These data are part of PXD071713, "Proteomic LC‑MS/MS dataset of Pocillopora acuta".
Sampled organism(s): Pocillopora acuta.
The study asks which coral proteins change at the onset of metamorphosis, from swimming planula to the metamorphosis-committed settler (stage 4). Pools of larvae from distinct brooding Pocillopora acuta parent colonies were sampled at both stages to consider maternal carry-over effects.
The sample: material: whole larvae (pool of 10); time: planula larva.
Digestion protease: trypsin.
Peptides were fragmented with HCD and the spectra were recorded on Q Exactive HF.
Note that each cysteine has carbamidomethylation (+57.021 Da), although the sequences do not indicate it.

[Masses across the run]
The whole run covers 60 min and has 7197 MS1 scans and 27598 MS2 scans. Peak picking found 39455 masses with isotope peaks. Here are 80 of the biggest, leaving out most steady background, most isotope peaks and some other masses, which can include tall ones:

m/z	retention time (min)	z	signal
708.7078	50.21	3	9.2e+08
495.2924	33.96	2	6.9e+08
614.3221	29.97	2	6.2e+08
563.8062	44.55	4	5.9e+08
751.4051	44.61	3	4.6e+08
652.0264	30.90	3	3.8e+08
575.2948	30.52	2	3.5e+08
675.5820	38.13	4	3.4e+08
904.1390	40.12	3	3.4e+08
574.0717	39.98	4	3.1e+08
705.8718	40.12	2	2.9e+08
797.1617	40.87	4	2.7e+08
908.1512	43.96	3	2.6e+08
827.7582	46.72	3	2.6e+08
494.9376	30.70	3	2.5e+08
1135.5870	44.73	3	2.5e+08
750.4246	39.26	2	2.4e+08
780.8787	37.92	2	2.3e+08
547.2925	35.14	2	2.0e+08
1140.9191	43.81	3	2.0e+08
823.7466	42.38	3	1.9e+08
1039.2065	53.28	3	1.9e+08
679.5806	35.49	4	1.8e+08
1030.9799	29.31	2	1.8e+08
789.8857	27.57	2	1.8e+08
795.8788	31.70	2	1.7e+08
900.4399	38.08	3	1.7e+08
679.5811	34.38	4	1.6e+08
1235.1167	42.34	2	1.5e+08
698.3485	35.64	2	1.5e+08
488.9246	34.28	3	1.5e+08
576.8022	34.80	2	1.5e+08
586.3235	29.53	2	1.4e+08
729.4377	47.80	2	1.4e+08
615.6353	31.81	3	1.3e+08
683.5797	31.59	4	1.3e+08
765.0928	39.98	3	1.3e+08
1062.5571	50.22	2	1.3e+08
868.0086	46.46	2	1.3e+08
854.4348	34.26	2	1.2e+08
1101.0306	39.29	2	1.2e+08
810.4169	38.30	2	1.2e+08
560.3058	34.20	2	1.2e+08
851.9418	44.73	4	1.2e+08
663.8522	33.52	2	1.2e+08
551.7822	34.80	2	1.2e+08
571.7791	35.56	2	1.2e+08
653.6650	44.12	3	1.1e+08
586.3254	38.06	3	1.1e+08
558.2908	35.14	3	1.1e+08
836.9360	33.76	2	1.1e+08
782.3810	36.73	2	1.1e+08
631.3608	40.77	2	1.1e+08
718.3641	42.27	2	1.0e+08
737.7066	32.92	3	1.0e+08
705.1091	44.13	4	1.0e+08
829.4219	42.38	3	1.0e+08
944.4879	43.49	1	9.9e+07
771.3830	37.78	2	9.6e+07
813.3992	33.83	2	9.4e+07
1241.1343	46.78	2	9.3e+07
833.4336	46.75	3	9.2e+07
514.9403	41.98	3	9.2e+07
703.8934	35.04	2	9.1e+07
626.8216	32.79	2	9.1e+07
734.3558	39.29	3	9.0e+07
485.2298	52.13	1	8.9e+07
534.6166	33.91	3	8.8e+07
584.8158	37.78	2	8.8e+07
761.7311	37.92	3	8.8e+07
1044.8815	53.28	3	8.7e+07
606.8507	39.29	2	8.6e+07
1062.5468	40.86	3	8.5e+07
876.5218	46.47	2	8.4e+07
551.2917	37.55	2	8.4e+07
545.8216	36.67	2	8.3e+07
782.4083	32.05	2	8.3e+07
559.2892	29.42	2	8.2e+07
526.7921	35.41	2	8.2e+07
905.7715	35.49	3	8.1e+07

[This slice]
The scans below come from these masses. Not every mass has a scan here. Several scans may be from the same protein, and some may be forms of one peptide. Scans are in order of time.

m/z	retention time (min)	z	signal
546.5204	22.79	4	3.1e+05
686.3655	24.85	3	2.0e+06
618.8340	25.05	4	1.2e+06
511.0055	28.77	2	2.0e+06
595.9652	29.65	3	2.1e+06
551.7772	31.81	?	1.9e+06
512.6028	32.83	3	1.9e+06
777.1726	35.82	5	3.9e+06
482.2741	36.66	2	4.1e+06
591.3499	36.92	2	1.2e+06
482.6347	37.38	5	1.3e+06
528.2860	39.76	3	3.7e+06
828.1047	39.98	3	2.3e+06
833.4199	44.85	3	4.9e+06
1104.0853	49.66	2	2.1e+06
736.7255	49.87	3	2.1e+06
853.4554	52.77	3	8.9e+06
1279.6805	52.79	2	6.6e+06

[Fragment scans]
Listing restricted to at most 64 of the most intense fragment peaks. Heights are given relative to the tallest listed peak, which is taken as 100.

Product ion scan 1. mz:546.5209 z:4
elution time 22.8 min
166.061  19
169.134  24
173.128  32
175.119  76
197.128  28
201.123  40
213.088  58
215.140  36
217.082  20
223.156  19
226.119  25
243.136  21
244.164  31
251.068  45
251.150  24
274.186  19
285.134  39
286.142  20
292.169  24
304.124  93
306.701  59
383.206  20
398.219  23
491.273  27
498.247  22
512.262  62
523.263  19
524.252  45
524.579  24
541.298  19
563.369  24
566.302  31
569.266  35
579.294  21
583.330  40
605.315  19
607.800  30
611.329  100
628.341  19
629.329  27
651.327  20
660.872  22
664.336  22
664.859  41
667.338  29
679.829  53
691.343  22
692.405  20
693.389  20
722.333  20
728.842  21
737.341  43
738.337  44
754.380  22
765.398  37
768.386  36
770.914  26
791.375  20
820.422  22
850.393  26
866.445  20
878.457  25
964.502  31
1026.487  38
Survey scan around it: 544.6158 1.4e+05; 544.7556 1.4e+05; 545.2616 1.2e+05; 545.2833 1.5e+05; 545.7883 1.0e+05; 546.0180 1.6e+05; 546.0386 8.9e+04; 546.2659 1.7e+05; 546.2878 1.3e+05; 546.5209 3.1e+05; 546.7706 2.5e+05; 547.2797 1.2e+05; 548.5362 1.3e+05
Peak annotations:
628.341 y6
765.398 y7
383.206 y7^2
866.445 y8
579.294 y10^2
607.800 y11^2
651.327 y12^2
679.829 y13^2
737.341 y14^2
524.252 y15^3
285.134 b2
398.219 b3
512.262 b5
611.329 b6
Best hit: FHIGGVPDGSGYQTHSGLSHK picked at isotope +2
How sure: confident
Other possibilities: none
From: Laminin EGF-like domain-containing protein (pdam_00021848, A0A3M6THC2, Pocillopora damicornis)

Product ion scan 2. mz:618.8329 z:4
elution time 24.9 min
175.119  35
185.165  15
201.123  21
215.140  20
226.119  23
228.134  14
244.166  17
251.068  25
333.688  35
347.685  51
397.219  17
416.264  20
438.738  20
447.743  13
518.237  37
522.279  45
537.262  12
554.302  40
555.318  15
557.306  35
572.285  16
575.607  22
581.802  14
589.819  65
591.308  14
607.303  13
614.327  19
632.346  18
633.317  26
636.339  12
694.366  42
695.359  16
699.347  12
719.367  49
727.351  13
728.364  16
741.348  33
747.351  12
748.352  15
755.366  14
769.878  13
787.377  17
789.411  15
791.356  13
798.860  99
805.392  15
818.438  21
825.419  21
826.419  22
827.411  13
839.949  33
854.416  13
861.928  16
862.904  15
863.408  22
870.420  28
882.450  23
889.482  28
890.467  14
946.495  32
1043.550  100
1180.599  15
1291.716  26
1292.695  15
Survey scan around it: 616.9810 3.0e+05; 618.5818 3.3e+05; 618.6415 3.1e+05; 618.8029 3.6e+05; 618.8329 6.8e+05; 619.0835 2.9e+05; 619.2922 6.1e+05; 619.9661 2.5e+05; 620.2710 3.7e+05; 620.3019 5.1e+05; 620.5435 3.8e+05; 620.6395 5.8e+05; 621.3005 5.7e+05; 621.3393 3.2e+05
Peak annotations:
175.119 y1
416.264 y3
632.346 y5
719.367 y6
818.438 y7
889.482 y8
946.495 y9
1043.550 y10
522.279 y10^2
1180.599 y11
839.949 y16^2
557.306 b5
694.366 b6
347.685 b6^2
397.219 b7^2
447.743 b8^2
554.302 b10^2
589.819 b11^2
1291.716 b12
581.802 y11-18^2
438.738 b8-18^2
614.327 precursor-17^4
201.123 int. VT
226.119 int. PGA
228.134 int. GAV
Best hit: RLEGTHVTVNALHPGAVSTDLQR picked at isotope +1
How sure: confident
Other possibilities: none
From: Uncharacterized protein (PMEA_00032719, A0AAU9XZF1, Pocillopora meandrina)

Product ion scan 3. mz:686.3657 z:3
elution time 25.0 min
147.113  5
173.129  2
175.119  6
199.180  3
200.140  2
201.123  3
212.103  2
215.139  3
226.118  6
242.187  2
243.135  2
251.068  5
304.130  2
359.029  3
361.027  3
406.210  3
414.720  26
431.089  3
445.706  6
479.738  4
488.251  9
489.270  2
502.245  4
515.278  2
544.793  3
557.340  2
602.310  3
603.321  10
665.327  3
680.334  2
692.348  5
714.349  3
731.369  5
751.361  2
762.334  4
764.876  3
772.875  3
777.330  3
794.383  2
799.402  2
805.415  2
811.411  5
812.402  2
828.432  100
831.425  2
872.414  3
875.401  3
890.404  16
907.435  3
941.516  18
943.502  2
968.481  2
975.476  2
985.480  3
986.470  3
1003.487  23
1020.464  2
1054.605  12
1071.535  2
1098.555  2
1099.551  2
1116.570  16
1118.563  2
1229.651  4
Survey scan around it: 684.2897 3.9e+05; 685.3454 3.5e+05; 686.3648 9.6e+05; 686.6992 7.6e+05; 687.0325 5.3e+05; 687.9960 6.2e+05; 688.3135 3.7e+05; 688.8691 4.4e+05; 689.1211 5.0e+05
Peak annotations:
175.119 y1
489.270 y4
603.321 y5
731.369 y6
828.432 y7
414.720 y7^2
941.516 y8
1054.605 y9
242.187 b2
515.278 b5
602.310 b6
762.334 b7
890.404 b8
445.706 b8^2
1003.487 b9
502.245 b9^2
1116.570 b10
1229.651 b11
714.349 y6-17
811.411 y7-17
406.210 y7-17^2
985.480 b9-18
986.470 b9-17
1098.555 b10-18
1099.551 b10-17
226.118 int. PQ
Best hit: IKDSASCQIIIPQNQVSR
How sure: confident
Other possibilities: none
From: Rab GDP dissociation inhibitor (PMEA_00005161, A0AAU9WFB0, Pocillopora meandrina)

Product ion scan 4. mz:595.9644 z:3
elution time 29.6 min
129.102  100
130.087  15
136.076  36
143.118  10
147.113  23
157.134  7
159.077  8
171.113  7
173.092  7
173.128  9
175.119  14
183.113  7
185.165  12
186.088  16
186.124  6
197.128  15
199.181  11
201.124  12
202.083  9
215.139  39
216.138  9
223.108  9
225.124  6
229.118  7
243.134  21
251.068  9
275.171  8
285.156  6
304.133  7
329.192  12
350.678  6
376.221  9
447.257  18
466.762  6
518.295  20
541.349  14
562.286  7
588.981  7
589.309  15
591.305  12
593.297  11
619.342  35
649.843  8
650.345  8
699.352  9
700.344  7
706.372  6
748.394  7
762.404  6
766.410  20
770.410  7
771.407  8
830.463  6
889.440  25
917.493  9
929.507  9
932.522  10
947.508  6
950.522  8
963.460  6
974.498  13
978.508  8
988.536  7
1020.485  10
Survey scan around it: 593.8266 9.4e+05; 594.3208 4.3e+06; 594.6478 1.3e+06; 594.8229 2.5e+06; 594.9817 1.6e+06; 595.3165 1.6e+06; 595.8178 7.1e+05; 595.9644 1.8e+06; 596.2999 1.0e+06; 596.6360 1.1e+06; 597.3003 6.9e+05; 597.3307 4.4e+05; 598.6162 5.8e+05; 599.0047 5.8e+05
Peak annotations:
147.113 y1
275.171 y3
376.221 y4
447.257 y5
518.295 y6
619.342 y7
766.410 y8
186.088 b2
285.156 b3
889.440 b8
1020.485 b9
129.102 y1-18
130.087 y1-17
201.124 y2-17
748.394 y8-18
136.076 immonium Y
Best hit: ANVKPYTDMFTAATGAK
How sure: confident
Other possibilities: none
From: C-type lectin domain-containing protein (pdam_00006418, A0A3M6UY08, Pocillopora damicornis)

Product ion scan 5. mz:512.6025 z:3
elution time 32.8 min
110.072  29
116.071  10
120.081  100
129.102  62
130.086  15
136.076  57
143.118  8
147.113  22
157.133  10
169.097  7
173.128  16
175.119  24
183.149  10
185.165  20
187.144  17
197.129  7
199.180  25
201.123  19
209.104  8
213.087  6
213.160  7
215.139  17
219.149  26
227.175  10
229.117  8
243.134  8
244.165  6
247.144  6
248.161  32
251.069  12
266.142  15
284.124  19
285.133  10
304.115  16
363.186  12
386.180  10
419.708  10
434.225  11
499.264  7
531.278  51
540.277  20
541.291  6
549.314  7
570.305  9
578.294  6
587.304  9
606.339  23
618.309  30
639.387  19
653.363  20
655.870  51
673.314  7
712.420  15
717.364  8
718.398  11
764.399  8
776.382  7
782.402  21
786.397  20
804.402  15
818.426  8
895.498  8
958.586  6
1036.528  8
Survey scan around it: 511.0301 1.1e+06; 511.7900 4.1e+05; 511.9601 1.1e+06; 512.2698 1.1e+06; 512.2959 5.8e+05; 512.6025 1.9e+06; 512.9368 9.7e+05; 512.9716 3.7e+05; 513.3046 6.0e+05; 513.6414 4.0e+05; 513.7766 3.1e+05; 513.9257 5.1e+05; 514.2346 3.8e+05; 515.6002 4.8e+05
Peak annotations:
147.113 y1
248.161 y2
363.186 y3
434.225 y4
531.278 y5
266.142 y5^2
618.309 y6
818.426 y8
1036.528 y10
587.304 y11^2
215.139 b2
499.264 b4
570.305 b5
717.364 b6
804.402 b7
129.102 y1-18
130.086 y1-17
116.071 y2-17^2
209.104 y4-17^2
578.294 y11-18^2
197.129 b2-18
786.397 b7-18
187.144 a2
169.097 int. PA
173.128 int. SL-28
201.123 int. SL
284.124 int. PAD
285.133 int. FH
386.180 int. TFH
110.072 immonium H
120.081 immonium F
Best hit: ITFHAFSLSPADTK picked at isotope +1
How sure: confident
Other possibilities: none
From: CUB domain-containing protein (pdam_00012804, A0A3M6T8B7, Pocillopora damicornis)

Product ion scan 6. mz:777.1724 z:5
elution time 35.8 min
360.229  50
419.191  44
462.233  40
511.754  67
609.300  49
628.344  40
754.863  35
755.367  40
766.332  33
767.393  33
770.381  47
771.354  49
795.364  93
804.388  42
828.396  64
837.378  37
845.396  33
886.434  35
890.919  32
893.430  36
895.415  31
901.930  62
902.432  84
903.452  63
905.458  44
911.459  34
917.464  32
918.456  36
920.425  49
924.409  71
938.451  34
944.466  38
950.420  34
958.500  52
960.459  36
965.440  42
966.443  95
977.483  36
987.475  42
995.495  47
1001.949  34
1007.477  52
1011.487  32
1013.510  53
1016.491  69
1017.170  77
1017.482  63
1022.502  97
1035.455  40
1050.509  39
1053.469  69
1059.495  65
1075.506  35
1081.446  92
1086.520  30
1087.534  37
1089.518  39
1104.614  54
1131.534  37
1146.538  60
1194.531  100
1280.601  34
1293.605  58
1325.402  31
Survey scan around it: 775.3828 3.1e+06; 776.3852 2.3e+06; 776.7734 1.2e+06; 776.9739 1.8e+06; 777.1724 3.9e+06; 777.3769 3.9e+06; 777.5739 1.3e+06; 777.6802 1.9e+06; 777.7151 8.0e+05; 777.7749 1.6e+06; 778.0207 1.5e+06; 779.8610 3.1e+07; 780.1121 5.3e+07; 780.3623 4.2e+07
Peak annotations:
1022.502 y8
511.754 y8^2
1280.601 y10
1007.477 y16^2
755.367 y18^3
1059.495 y27^3
419.191 b4
920.425 b9
Best hit: FGVDANTQSFTGHALALHLNDDYLEEPCKETLM[+15.9949]K picked at isotope +1
How sure: possible
Other possibilities: none
From: Rab GDP dissociation inhibitor (PMEA_00005161, A0AAU9WFB0, Pocillopora meandrina), if the peptide is right

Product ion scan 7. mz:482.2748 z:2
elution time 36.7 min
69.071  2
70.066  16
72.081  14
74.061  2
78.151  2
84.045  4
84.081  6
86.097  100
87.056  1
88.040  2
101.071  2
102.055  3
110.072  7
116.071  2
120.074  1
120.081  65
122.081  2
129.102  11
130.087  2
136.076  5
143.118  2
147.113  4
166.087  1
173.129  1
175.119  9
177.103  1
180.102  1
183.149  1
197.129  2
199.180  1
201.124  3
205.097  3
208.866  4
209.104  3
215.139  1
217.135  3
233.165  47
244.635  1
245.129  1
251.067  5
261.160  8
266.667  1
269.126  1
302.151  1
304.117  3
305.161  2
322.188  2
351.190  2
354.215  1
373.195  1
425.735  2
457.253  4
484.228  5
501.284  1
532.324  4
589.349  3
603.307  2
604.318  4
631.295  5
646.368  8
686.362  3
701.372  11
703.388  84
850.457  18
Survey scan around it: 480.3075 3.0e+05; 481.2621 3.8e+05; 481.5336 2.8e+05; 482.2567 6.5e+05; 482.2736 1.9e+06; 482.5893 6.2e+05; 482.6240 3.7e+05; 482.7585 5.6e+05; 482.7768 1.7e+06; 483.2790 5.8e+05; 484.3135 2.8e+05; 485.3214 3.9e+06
Peak annotations:
175.119 y1
322.188 y2
532.324 y4
266.667 y4^2
589.349 y5
646.368 y6
703.388 y7
850.457 y8
425.735 y8^2
261.160 b2
305.161 y2-17
686.362 y7-17
233.165 a2
177.103 int. FG-28
205.097 int. FG
269.126 int. GGGP
70.066 immonium P
86.097 immonium L/I
120.081 immonium F
Best hit: LFGGGPLFR
How sure: confident
Other possibilities: none
From: C-type lectin domain-containing protein (pdam_00006418, A0A3M6UY08, Pocillopora damicornis)

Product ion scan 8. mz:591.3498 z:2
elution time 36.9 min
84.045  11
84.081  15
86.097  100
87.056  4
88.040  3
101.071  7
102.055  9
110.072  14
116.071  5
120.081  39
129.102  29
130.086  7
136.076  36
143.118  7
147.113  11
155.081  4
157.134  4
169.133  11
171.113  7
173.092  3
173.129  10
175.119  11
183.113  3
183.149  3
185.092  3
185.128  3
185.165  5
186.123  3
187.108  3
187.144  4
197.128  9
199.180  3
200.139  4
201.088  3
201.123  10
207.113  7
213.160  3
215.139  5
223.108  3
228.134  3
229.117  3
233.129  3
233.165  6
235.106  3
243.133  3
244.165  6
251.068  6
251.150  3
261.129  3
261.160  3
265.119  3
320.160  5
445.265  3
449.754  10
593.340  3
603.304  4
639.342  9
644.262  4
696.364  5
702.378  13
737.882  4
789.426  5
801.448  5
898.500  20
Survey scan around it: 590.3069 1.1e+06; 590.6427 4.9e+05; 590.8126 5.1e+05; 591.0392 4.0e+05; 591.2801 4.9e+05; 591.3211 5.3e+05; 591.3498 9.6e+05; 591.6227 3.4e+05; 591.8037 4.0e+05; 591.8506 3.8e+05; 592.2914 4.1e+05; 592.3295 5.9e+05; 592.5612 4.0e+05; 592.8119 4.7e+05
Peak annotations:
175.119 y1
702.378 y6
801.448 y7
898.500 y8
449.754 y8^2
171.113 b2
143.118 a2
84.045 immonium E-18
86.097 immonium L/I
102.055 immonium E
Best hit: GLLPVVEEGIR
How sure: confident
Other possibilities: none
From: Laminin EGF-like domain-containing protein (pdam_00021848, A0A3M6THC2, Pocillopora damicornis)

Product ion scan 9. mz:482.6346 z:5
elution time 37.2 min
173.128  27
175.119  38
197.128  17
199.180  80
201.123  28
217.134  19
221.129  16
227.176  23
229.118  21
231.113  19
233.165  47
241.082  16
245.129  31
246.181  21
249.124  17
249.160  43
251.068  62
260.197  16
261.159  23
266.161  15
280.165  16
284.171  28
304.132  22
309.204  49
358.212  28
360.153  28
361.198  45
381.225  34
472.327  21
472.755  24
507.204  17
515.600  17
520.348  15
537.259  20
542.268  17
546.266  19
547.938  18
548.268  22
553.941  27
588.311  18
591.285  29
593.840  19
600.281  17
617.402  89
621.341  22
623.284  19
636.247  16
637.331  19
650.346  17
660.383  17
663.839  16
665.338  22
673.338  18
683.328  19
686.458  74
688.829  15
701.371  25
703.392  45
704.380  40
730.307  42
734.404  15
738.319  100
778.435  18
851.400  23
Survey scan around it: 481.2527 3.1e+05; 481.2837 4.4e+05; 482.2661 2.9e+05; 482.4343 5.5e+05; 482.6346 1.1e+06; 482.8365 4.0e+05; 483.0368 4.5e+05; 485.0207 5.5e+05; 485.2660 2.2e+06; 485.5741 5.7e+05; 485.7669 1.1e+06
Peak annotations:
284.171 y2
546.266 y4
683.328 y5
515.600 y12^3
553.941 y13^3
249.124 b2
507.204 b4
636.247 b5
266.161 y2-18
600.281 y9-17^2
663.839 y10-18^2
231.113 b2-18
360.153 b3-18
221.129 a2
Best hit: FTEEELDSIKQELYHFDHK picked at isotope +1
How sure: probable
Other possibilities: none
From: Alpha-2-macroglobulin RAP C-terminal domain-containing protein (pdam_00000722, A0A3M6TVR4, Pocillopora damicornis)

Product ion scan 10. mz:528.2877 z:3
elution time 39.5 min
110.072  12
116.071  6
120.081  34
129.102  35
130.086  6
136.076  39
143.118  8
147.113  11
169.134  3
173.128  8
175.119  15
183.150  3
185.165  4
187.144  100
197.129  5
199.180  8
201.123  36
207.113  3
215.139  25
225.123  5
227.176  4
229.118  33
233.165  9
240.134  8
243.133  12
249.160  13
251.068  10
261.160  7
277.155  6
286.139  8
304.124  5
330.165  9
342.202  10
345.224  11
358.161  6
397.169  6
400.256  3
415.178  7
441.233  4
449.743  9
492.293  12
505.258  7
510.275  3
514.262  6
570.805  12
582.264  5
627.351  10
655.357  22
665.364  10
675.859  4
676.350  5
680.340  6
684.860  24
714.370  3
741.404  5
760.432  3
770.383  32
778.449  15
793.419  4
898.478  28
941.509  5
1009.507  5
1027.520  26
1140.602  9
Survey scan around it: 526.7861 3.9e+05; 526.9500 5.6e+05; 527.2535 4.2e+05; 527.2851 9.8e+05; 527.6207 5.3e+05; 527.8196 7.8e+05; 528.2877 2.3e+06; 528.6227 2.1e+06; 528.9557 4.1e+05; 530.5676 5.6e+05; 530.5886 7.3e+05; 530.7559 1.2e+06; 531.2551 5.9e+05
Peak annotations:
175.119 y1
345.224 y3
492.293 y4
655.357 y5
770.383 y6
898.478 y7
449.743 y7^2
1027.520 y8
514.262 y8^2
1140.602 y9
570.805 y9^2
627.351 y10^2
684.860 y11^2
741.404 y12^2
215.139 b2
330.165 b3
441.233 y7-17^2
1009.507 y8-18
505.258 y8-18^2
675.859 y11-18^2
676.350 y11-17^2
197.129 b2-18
187.144 a2
199.180 int. LL-28
201.123 int. LD-28
225.123 int. LE-18
227.176 int. LL
229.118 int. LD
243.133 int. LE
342.202 int. LDL
120.081 immonium F
136.076 immonium Y
Best hit: TLDLLEKDYFGLR
How sure: confident
Other possibilities: none
From: FERM domain-containing protein (pdam_00010294, A0A3M6TMN0, Pocillopora damicornis)

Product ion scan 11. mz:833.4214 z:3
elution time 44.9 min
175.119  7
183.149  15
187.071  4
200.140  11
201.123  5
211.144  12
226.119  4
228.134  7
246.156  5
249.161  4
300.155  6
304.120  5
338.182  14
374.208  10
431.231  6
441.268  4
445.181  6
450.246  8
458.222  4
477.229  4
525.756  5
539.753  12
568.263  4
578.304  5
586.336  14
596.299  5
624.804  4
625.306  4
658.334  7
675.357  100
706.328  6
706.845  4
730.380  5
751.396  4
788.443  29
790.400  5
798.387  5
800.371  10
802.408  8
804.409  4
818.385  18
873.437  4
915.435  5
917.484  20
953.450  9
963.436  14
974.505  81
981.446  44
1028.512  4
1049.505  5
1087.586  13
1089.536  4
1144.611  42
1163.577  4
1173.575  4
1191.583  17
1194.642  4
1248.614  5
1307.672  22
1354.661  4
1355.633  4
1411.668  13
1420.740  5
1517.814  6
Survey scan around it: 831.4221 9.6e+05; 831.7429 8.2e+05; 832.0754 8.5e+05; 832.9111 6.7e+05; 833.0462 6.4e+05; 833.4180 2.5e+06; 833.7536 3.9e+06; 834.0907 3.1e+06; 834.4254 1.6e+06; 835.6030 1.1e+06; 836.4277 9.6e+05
Peak annotations:
175.119 y1
246.156 y2
450.246 y4
578.304 y5
675.357 y6
338.182 y6^2
788.443 y7
917.484 y8
974.505 y9
1087.586 y10
1144.611 y11
1307.672 y12
1517.814 y14
445.181 b4
818.385 b7
981.446 b8
539.753 b9^2
1191.583 b10
596.299 b10^2
1411.668 b12
658.334 y6-17
800.371 b7-18
963.436 b8-18
1173.575 b10-18
953.450 a8
183.149 int. PL-28
187.071 int. GE
211.144 int. PL
226.119 int. PQ
228.134 int. GLG
300.155 int. LGE
374.208 int. PYL
431.231 int. PLYG
Best hit: YGHSPYLYPLYGLGELPQGFAR
How sure: confident
Other possibilities: none
From: a variant or close relative of Rab GDP dissociation inhibitor (PMEA_00005161, A0AAU9WFB0, Pocillopora meandrina)

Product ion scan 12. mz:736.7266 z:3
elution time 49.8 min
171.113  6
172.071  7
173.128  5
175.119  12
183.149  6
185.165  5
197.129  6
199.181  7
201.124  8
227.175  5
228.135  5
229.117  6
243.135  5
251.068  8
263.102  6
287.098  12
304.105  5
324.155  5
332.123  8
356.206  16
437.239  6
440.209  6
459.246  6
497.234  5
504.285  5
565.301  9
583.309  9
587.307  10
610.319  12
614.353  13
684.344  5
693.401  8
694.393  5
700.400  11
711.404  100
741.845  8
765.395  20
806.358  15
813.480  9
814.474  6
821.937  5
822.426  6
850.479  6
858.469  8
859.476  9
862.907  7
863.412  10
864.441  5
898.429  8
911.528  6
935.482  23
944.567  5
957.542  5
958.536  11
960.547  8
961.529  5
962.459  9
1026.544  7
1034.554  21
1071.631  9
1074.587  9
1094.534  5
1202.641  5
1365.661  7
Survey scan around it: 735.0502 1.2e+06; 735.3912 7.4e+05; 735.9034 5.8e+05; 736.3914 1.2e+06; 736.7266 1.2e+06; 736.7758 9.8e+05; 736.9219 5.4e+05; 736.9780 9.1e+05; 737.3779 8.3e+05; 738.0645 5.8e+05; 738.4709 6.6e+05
Peak annotations:
614.353 y5
711.404 y6
356.206 y6^2
911.528 y8
1026.544 y9
587.307 y10^2
171.113 b2
610.319 b7
935.482 b10
1034.554 b11
693.401 y6-18
1365.661 b14-18
228.135 int. GGL
324.155 int. PPE
437.239 int. LPPE
565.301 int. PPELQ
Best hit: LGPGGLDPVEVFDSLPPELQK picked at isotope +1
How sure: probable
Other possibilities: none
From: Hsp90 chaperone protein kinase-targeting subunit (pdam_00019595, A0A3M6U4N4, Pocillopora damicornis)

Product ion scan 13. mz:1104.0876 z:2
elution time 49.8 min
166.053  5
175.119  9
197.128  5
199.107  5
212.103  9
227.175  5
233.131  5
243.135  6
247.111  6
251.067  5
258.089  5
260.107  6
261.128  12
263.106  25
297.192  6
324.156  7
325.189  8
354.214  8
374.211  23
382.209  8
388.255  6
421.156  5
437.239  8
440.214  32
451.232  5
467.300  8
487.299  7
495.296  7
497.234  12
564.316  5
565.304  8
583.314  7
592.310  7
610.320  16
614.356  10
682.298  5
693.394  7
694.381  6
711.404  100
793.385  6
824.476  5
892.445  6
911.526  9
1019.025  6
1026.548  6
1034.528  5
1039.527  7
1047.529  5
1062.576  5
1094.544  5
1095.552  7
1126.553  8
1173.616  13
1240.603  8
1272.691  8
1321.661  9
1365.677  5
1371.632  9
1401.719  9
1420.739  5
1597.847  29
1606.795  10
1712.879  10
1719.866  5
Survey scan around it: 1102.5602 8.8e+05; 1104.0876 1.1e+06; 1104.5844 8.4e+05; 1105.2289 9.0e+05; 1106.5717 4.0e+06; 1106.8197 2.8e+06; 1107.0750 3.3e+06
Peak annotations:
388.255 y3
614.356 y5
711.404 y6
824.476 y7
911.526 y8
1026.548 y9
1173.616 y10
1272.691 y11
1401.719 y12
1597.847 y14
1712.879 y15
1019.025 y19^2
1047.529 y20^2
325.189 b4
382.209 b5
495.296 b6
610.320 b7
693.394 y6-18
694.381 y6-17
592.310 b7-18
1365.677 b14-18
297.192 a4
354.214 a5
467.300 a6
1095.552 precursor-17^2
197.128 int. PV
212.103 int. GPG
243.135 int. EL
324.156 int. PPE
437.239 int. LPPE
440.214 int. PGGLD
Best hit: LGPGGLDPVEVFDSLPPELQK
How sure: confident
Other possibilities: none
From: Hsp90 chaperone protein kinase-targeting subunit (pdam_00019595, A0A3M6U4N4, Pocillopora damicornis)

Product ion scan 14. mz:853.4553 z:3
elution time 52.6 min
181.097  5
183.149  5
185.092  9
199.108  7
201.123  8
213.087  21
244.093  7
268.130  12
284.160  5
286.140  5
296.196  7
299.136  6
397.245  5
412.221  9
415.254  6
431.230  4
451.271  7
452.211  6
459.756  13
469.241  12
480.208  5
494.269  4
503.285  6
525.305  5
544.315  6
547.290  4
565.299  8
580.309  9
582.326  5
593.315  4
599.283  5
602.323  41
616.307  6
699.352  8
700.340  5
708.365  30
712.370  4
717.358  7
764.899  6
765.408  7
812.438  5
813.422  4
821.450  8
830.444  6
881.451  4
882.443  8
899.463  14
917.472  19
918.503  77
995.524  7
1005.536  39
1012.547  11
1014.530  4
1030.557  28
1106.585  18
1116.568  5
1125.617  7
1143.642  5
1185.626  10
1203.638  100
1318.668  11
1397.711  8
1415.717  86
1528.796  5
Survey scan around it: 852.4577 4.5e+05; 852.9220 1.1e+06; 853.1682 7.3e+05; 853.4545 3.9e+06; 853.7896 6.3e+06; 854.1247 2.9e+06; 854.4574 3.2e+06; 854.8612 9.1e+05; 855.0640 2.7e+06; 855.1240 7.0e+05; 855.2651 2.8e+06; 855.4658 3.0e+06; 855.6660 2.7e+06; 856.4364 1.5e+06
Peak annotations:
451.271 y3
580.309 y4
708.365 y5
821.450 y6
918.503 y7
459.756 y7^2
1005.536 y8
1106.585 y9
1203.638 y10
602.323 y10^2
1318.668 y11
1415.717 y12
1528.796 y13
764.899 y13^2
201.123 b2
415.254 b4
917.472 b9
1030.557 b10
1143.642 b11
494.269 y8-18^2
1185.626 y10-18
593.315 y10-18^2
1397.711 y12-18
699.352 y12-18^2
812.438 y14-18^2
296.196 b3-18
397.245 b4-18
544.315 b5-18
899.463 b9-18
1012.547 b10-18
181.097 int. PT-18
185.092 int. PS
199.108 int. PT
213.087 int. PD
268.130 int. PTS-18
286.140 int. PTS
299.136 int. PSN
412.221 int. PSNI
525.305 int. PSNIL
Best hit: LSLTFGPSNILPDPTSPLQEYLR
How sure: confident
Other possibilities: none
From: C-type lectin domain-containing protein (pdam_00006418, A0A3M6UY08, Pocillopora damicornis)

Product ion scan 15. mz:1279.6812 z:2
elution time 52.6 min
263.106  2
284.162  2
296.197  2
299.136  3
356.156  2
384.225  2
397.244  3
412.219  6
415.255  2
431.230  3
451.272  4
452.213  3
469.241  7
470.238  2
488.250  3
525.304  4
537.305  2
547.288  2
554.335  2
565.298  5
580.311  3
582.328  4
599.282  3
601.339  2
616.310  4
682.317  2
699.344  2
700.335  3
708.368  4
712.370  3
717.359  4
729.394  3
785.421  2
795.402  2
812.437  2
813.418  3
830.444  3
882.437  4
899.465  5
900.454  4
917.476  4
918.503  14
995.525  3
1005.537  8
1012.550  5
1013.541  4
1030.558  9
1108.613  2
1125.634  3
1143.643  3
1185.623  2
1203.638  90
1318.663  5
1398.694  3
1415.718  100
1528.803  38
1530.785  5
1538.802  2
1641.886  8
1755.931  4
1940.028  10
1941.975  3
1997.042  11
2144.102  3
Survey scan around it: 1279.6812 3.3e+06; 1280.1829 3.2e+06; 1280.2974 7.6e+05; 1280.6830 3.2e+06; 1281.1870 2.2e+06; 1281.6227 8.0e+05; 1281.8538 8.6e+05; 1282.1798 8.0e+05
Same neutral mass as scan 14, at another charge and at about the same time. The peaks in common include that scan's y4, y5, y7, y8, y10, y11, y12 and y13.
Peak annotations:
451.272 y3
580.311 y4
708.368 y5
918.503 y7
1005.537 y8
1203.638 y10
1318.663 y11
1415.718 y12
1528.803 y13
1641.886 y14
1755.931 y15
1940.028 y17
1997.042 y18
2144.102 y19
415.255 b4
917.476 b9
1030.558 b10
1143.643 b11
1185.623 y10-18
1398.694 y12-17
812.437 y14-18^2
296.197 b3-18
397.244 b4-18
601.339 b6-18
785.421 b8-18
899.465 b9-18
900.454 b9-17
1012.550 b10-18
1125.634 b11-18
299.136 int. PSN
356.156 int. GPSN
412.219 int. PSNI
525.304 int. PSNIL
Best hit: LSLTFGPSNILPDPTSPLQEYLR
How sure: confident
Other possibilities: none
From: C-type lectin domain-containing protein (pdam_00006418, A0A3M6UY08, Pocillopora damicornis)

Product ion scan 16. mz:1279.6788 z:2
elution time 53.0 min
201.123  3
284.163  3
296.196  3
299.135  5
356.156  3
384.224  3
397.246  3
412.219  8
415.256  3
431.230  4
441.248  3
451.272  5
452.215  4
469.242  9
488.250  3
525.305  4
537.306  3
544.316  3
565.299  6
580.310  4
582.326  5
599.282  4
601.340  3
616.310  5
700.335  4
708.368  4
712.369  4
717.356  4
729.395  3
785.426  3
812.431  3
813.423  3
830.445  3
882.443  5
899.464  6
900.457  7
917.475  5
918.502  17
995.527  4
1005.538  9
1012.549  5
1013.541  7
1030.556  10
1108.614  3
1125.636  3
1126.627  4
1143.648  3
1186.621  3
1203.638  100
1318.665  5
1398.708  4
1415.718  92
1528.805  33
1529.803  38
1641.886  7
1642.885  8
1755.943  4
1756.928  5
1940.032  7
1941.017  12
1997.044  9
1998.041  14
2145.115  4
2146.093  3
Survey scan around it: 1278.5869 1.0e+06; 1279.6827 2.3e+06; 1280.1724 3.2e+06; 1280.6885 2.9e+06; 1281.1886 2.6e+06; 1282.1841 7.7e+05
The same neutral mass as scan 14, in a different charge state and at about the same time. Shared peaks include that scan's y4, y5, y7, y8, y10, y11, y12 and y13.
Peak annotations:
451.272 y3
580.310 y4
708.368 y5
918.502 y7
1005.538 y8
1203.638 y10
1318.665 y11
1415.718 y12
1528.805 y13
1641.886 y14
1755.943 y15
1940.032 y17
1997.044 y18
201.123 b2
415.256 b4
917.475 b9
1030.556 b10
1143.648 b11
1186.621 y10-17
296.196 b3-18
397.246 b4-18
544.316 b5-18
601.340 b6-18
785.426 b8-18
899.464 b9-18
1012.549 b10-18
1013.541 b10-17
1125.636 b11-18
1126.627 b11-17
299.135 int. PSN
356.156 int. GPSN
412.219 int. PSNI
525.305 int. PSNIL
1529.803 y13 isotope
1642.885 y14 isotope
1998.041 y18 isotope
Best hit: LSLTFGPSNILPDPTSPLQEYLR
How sure: confident
Other possibilities: none
From: C-type lectin domain-containing protein (pdam_00006418, A0A3M6UY08, Pocillopora damicornis)

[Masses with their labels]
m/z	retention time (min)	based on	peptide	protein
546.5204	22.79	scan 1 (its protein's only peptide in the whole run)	FHIGGVPDGSGYQTHSGLSHK picked at isotope +2	Laminin EGF-like domain-containing protein (A0A3M6THC2) (rests on one peptide)
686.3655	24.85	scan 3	IKDSASCQIIIPQNQVSR	Rab GDP dissociation inhibitor (A0AAU9WFB0)
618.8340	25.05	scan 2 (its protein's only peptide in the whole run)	RLEGTHVTVNALHPGAVSTDLQR picked at isotope +1	Uncharacterized protein (A0AAU9XZF1) (rests on one peptide)
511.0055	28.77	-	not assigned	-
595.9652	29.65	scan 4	ANVKPYTDMFTAATGAK	C-type lectin domain-containing protein (A0A3M6UY08)
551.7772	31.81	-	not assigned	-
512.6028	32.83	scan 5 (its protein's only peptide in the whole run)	ITFHAFSLSPADTK picked at isotope +1	CUB domain-containing protein (A0A3M6T8B7) (rests on one peptide)
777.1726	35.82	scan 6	FGVDANTQSFTGHALALHLNDDYLEEPCKETLM[+15.9949]K picked at isotope +1 (uncertain)	Rab GDP dissociation inhibitor (A0AAU9WFB0), if the peptide is right
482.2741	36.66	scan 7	LFGGGPLFR	C-type lectin domain-containing protein (A0A3M6UY08)
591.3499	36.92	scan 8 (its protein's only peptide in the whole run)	GLLPVVEEGIR	Laminin EGF-like domain-containing protein (A0A3M6THC2) (rests on one peptide)
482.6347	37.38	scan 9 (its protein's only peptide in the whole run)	FTEEELDSIKQELYHFDHK picked at isotope +1	Alpha-2-macroglobulin RAP C-terminal domain-containing protein (A0A3M6TVR4) (rests on one peptide)
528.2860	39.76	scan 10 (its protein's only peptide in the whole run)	TLDLLEKDYFGLR	FERM domain-containing protein (A0A3M6TMN0) (rests on one peptide)
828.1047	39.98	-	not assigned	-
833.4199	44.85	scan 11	YGHSPYLYPLYGLGELPQGFAR	a variant or close relative of Rab GDP dissociation inhibitor (A0AAU9WFB0)
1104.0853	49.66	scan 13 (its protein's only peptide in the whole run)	LGPGGLDPVEVFDSLPPELQK	Hsp90 chaperone protein kinase-targeting subunit (A0A3M6U4N4) (rests on one peptide)
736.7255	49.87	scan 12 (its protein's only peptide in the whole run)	LGPGGLDPVEVFDSLPPELQK picked at isotope +1	Hsp90 chaperone protein kinase-targeting subunit (A0A3M6U4N4) (rests on one peptide)
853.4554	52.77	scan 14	LSLTFGPSNILPDPTSPLQEYLR	C-type lectin domain-containing protein (A0A3M6UY08)
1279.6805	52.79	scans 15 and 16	LSLTFGPSNILPDPTSPLQEYLR	C-type lectin domain-containing protein (A0A3M6UY08)

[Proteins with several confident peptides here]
- Scans 1 and 8: 2 peptides of Laminin EGF-like domain-containing protein (pdam_00021848, A0A3M6THC2, Pocillopora damicornis). These scans cover residues 2386-2396 and 2924-2944 of its 2983 residues.
- Scans 3 and 11: 2 peptides of Rab GDP dissociation inhibitor (PMEA_00005161, A0AAU9WFB0, Pocillopora meandrina) or of its close relatives. Scan 6 may belong here too.
- Scans 4, 7, 14, 15 and 16: 3 peptides of C-type lectin domain-containing protein (pdam_00006418, A0A3M6UY08, Pocillopora damicornis). These scans cover residues 1349-1357, 1478-1494 and 1747-1769 of its 2218 residues.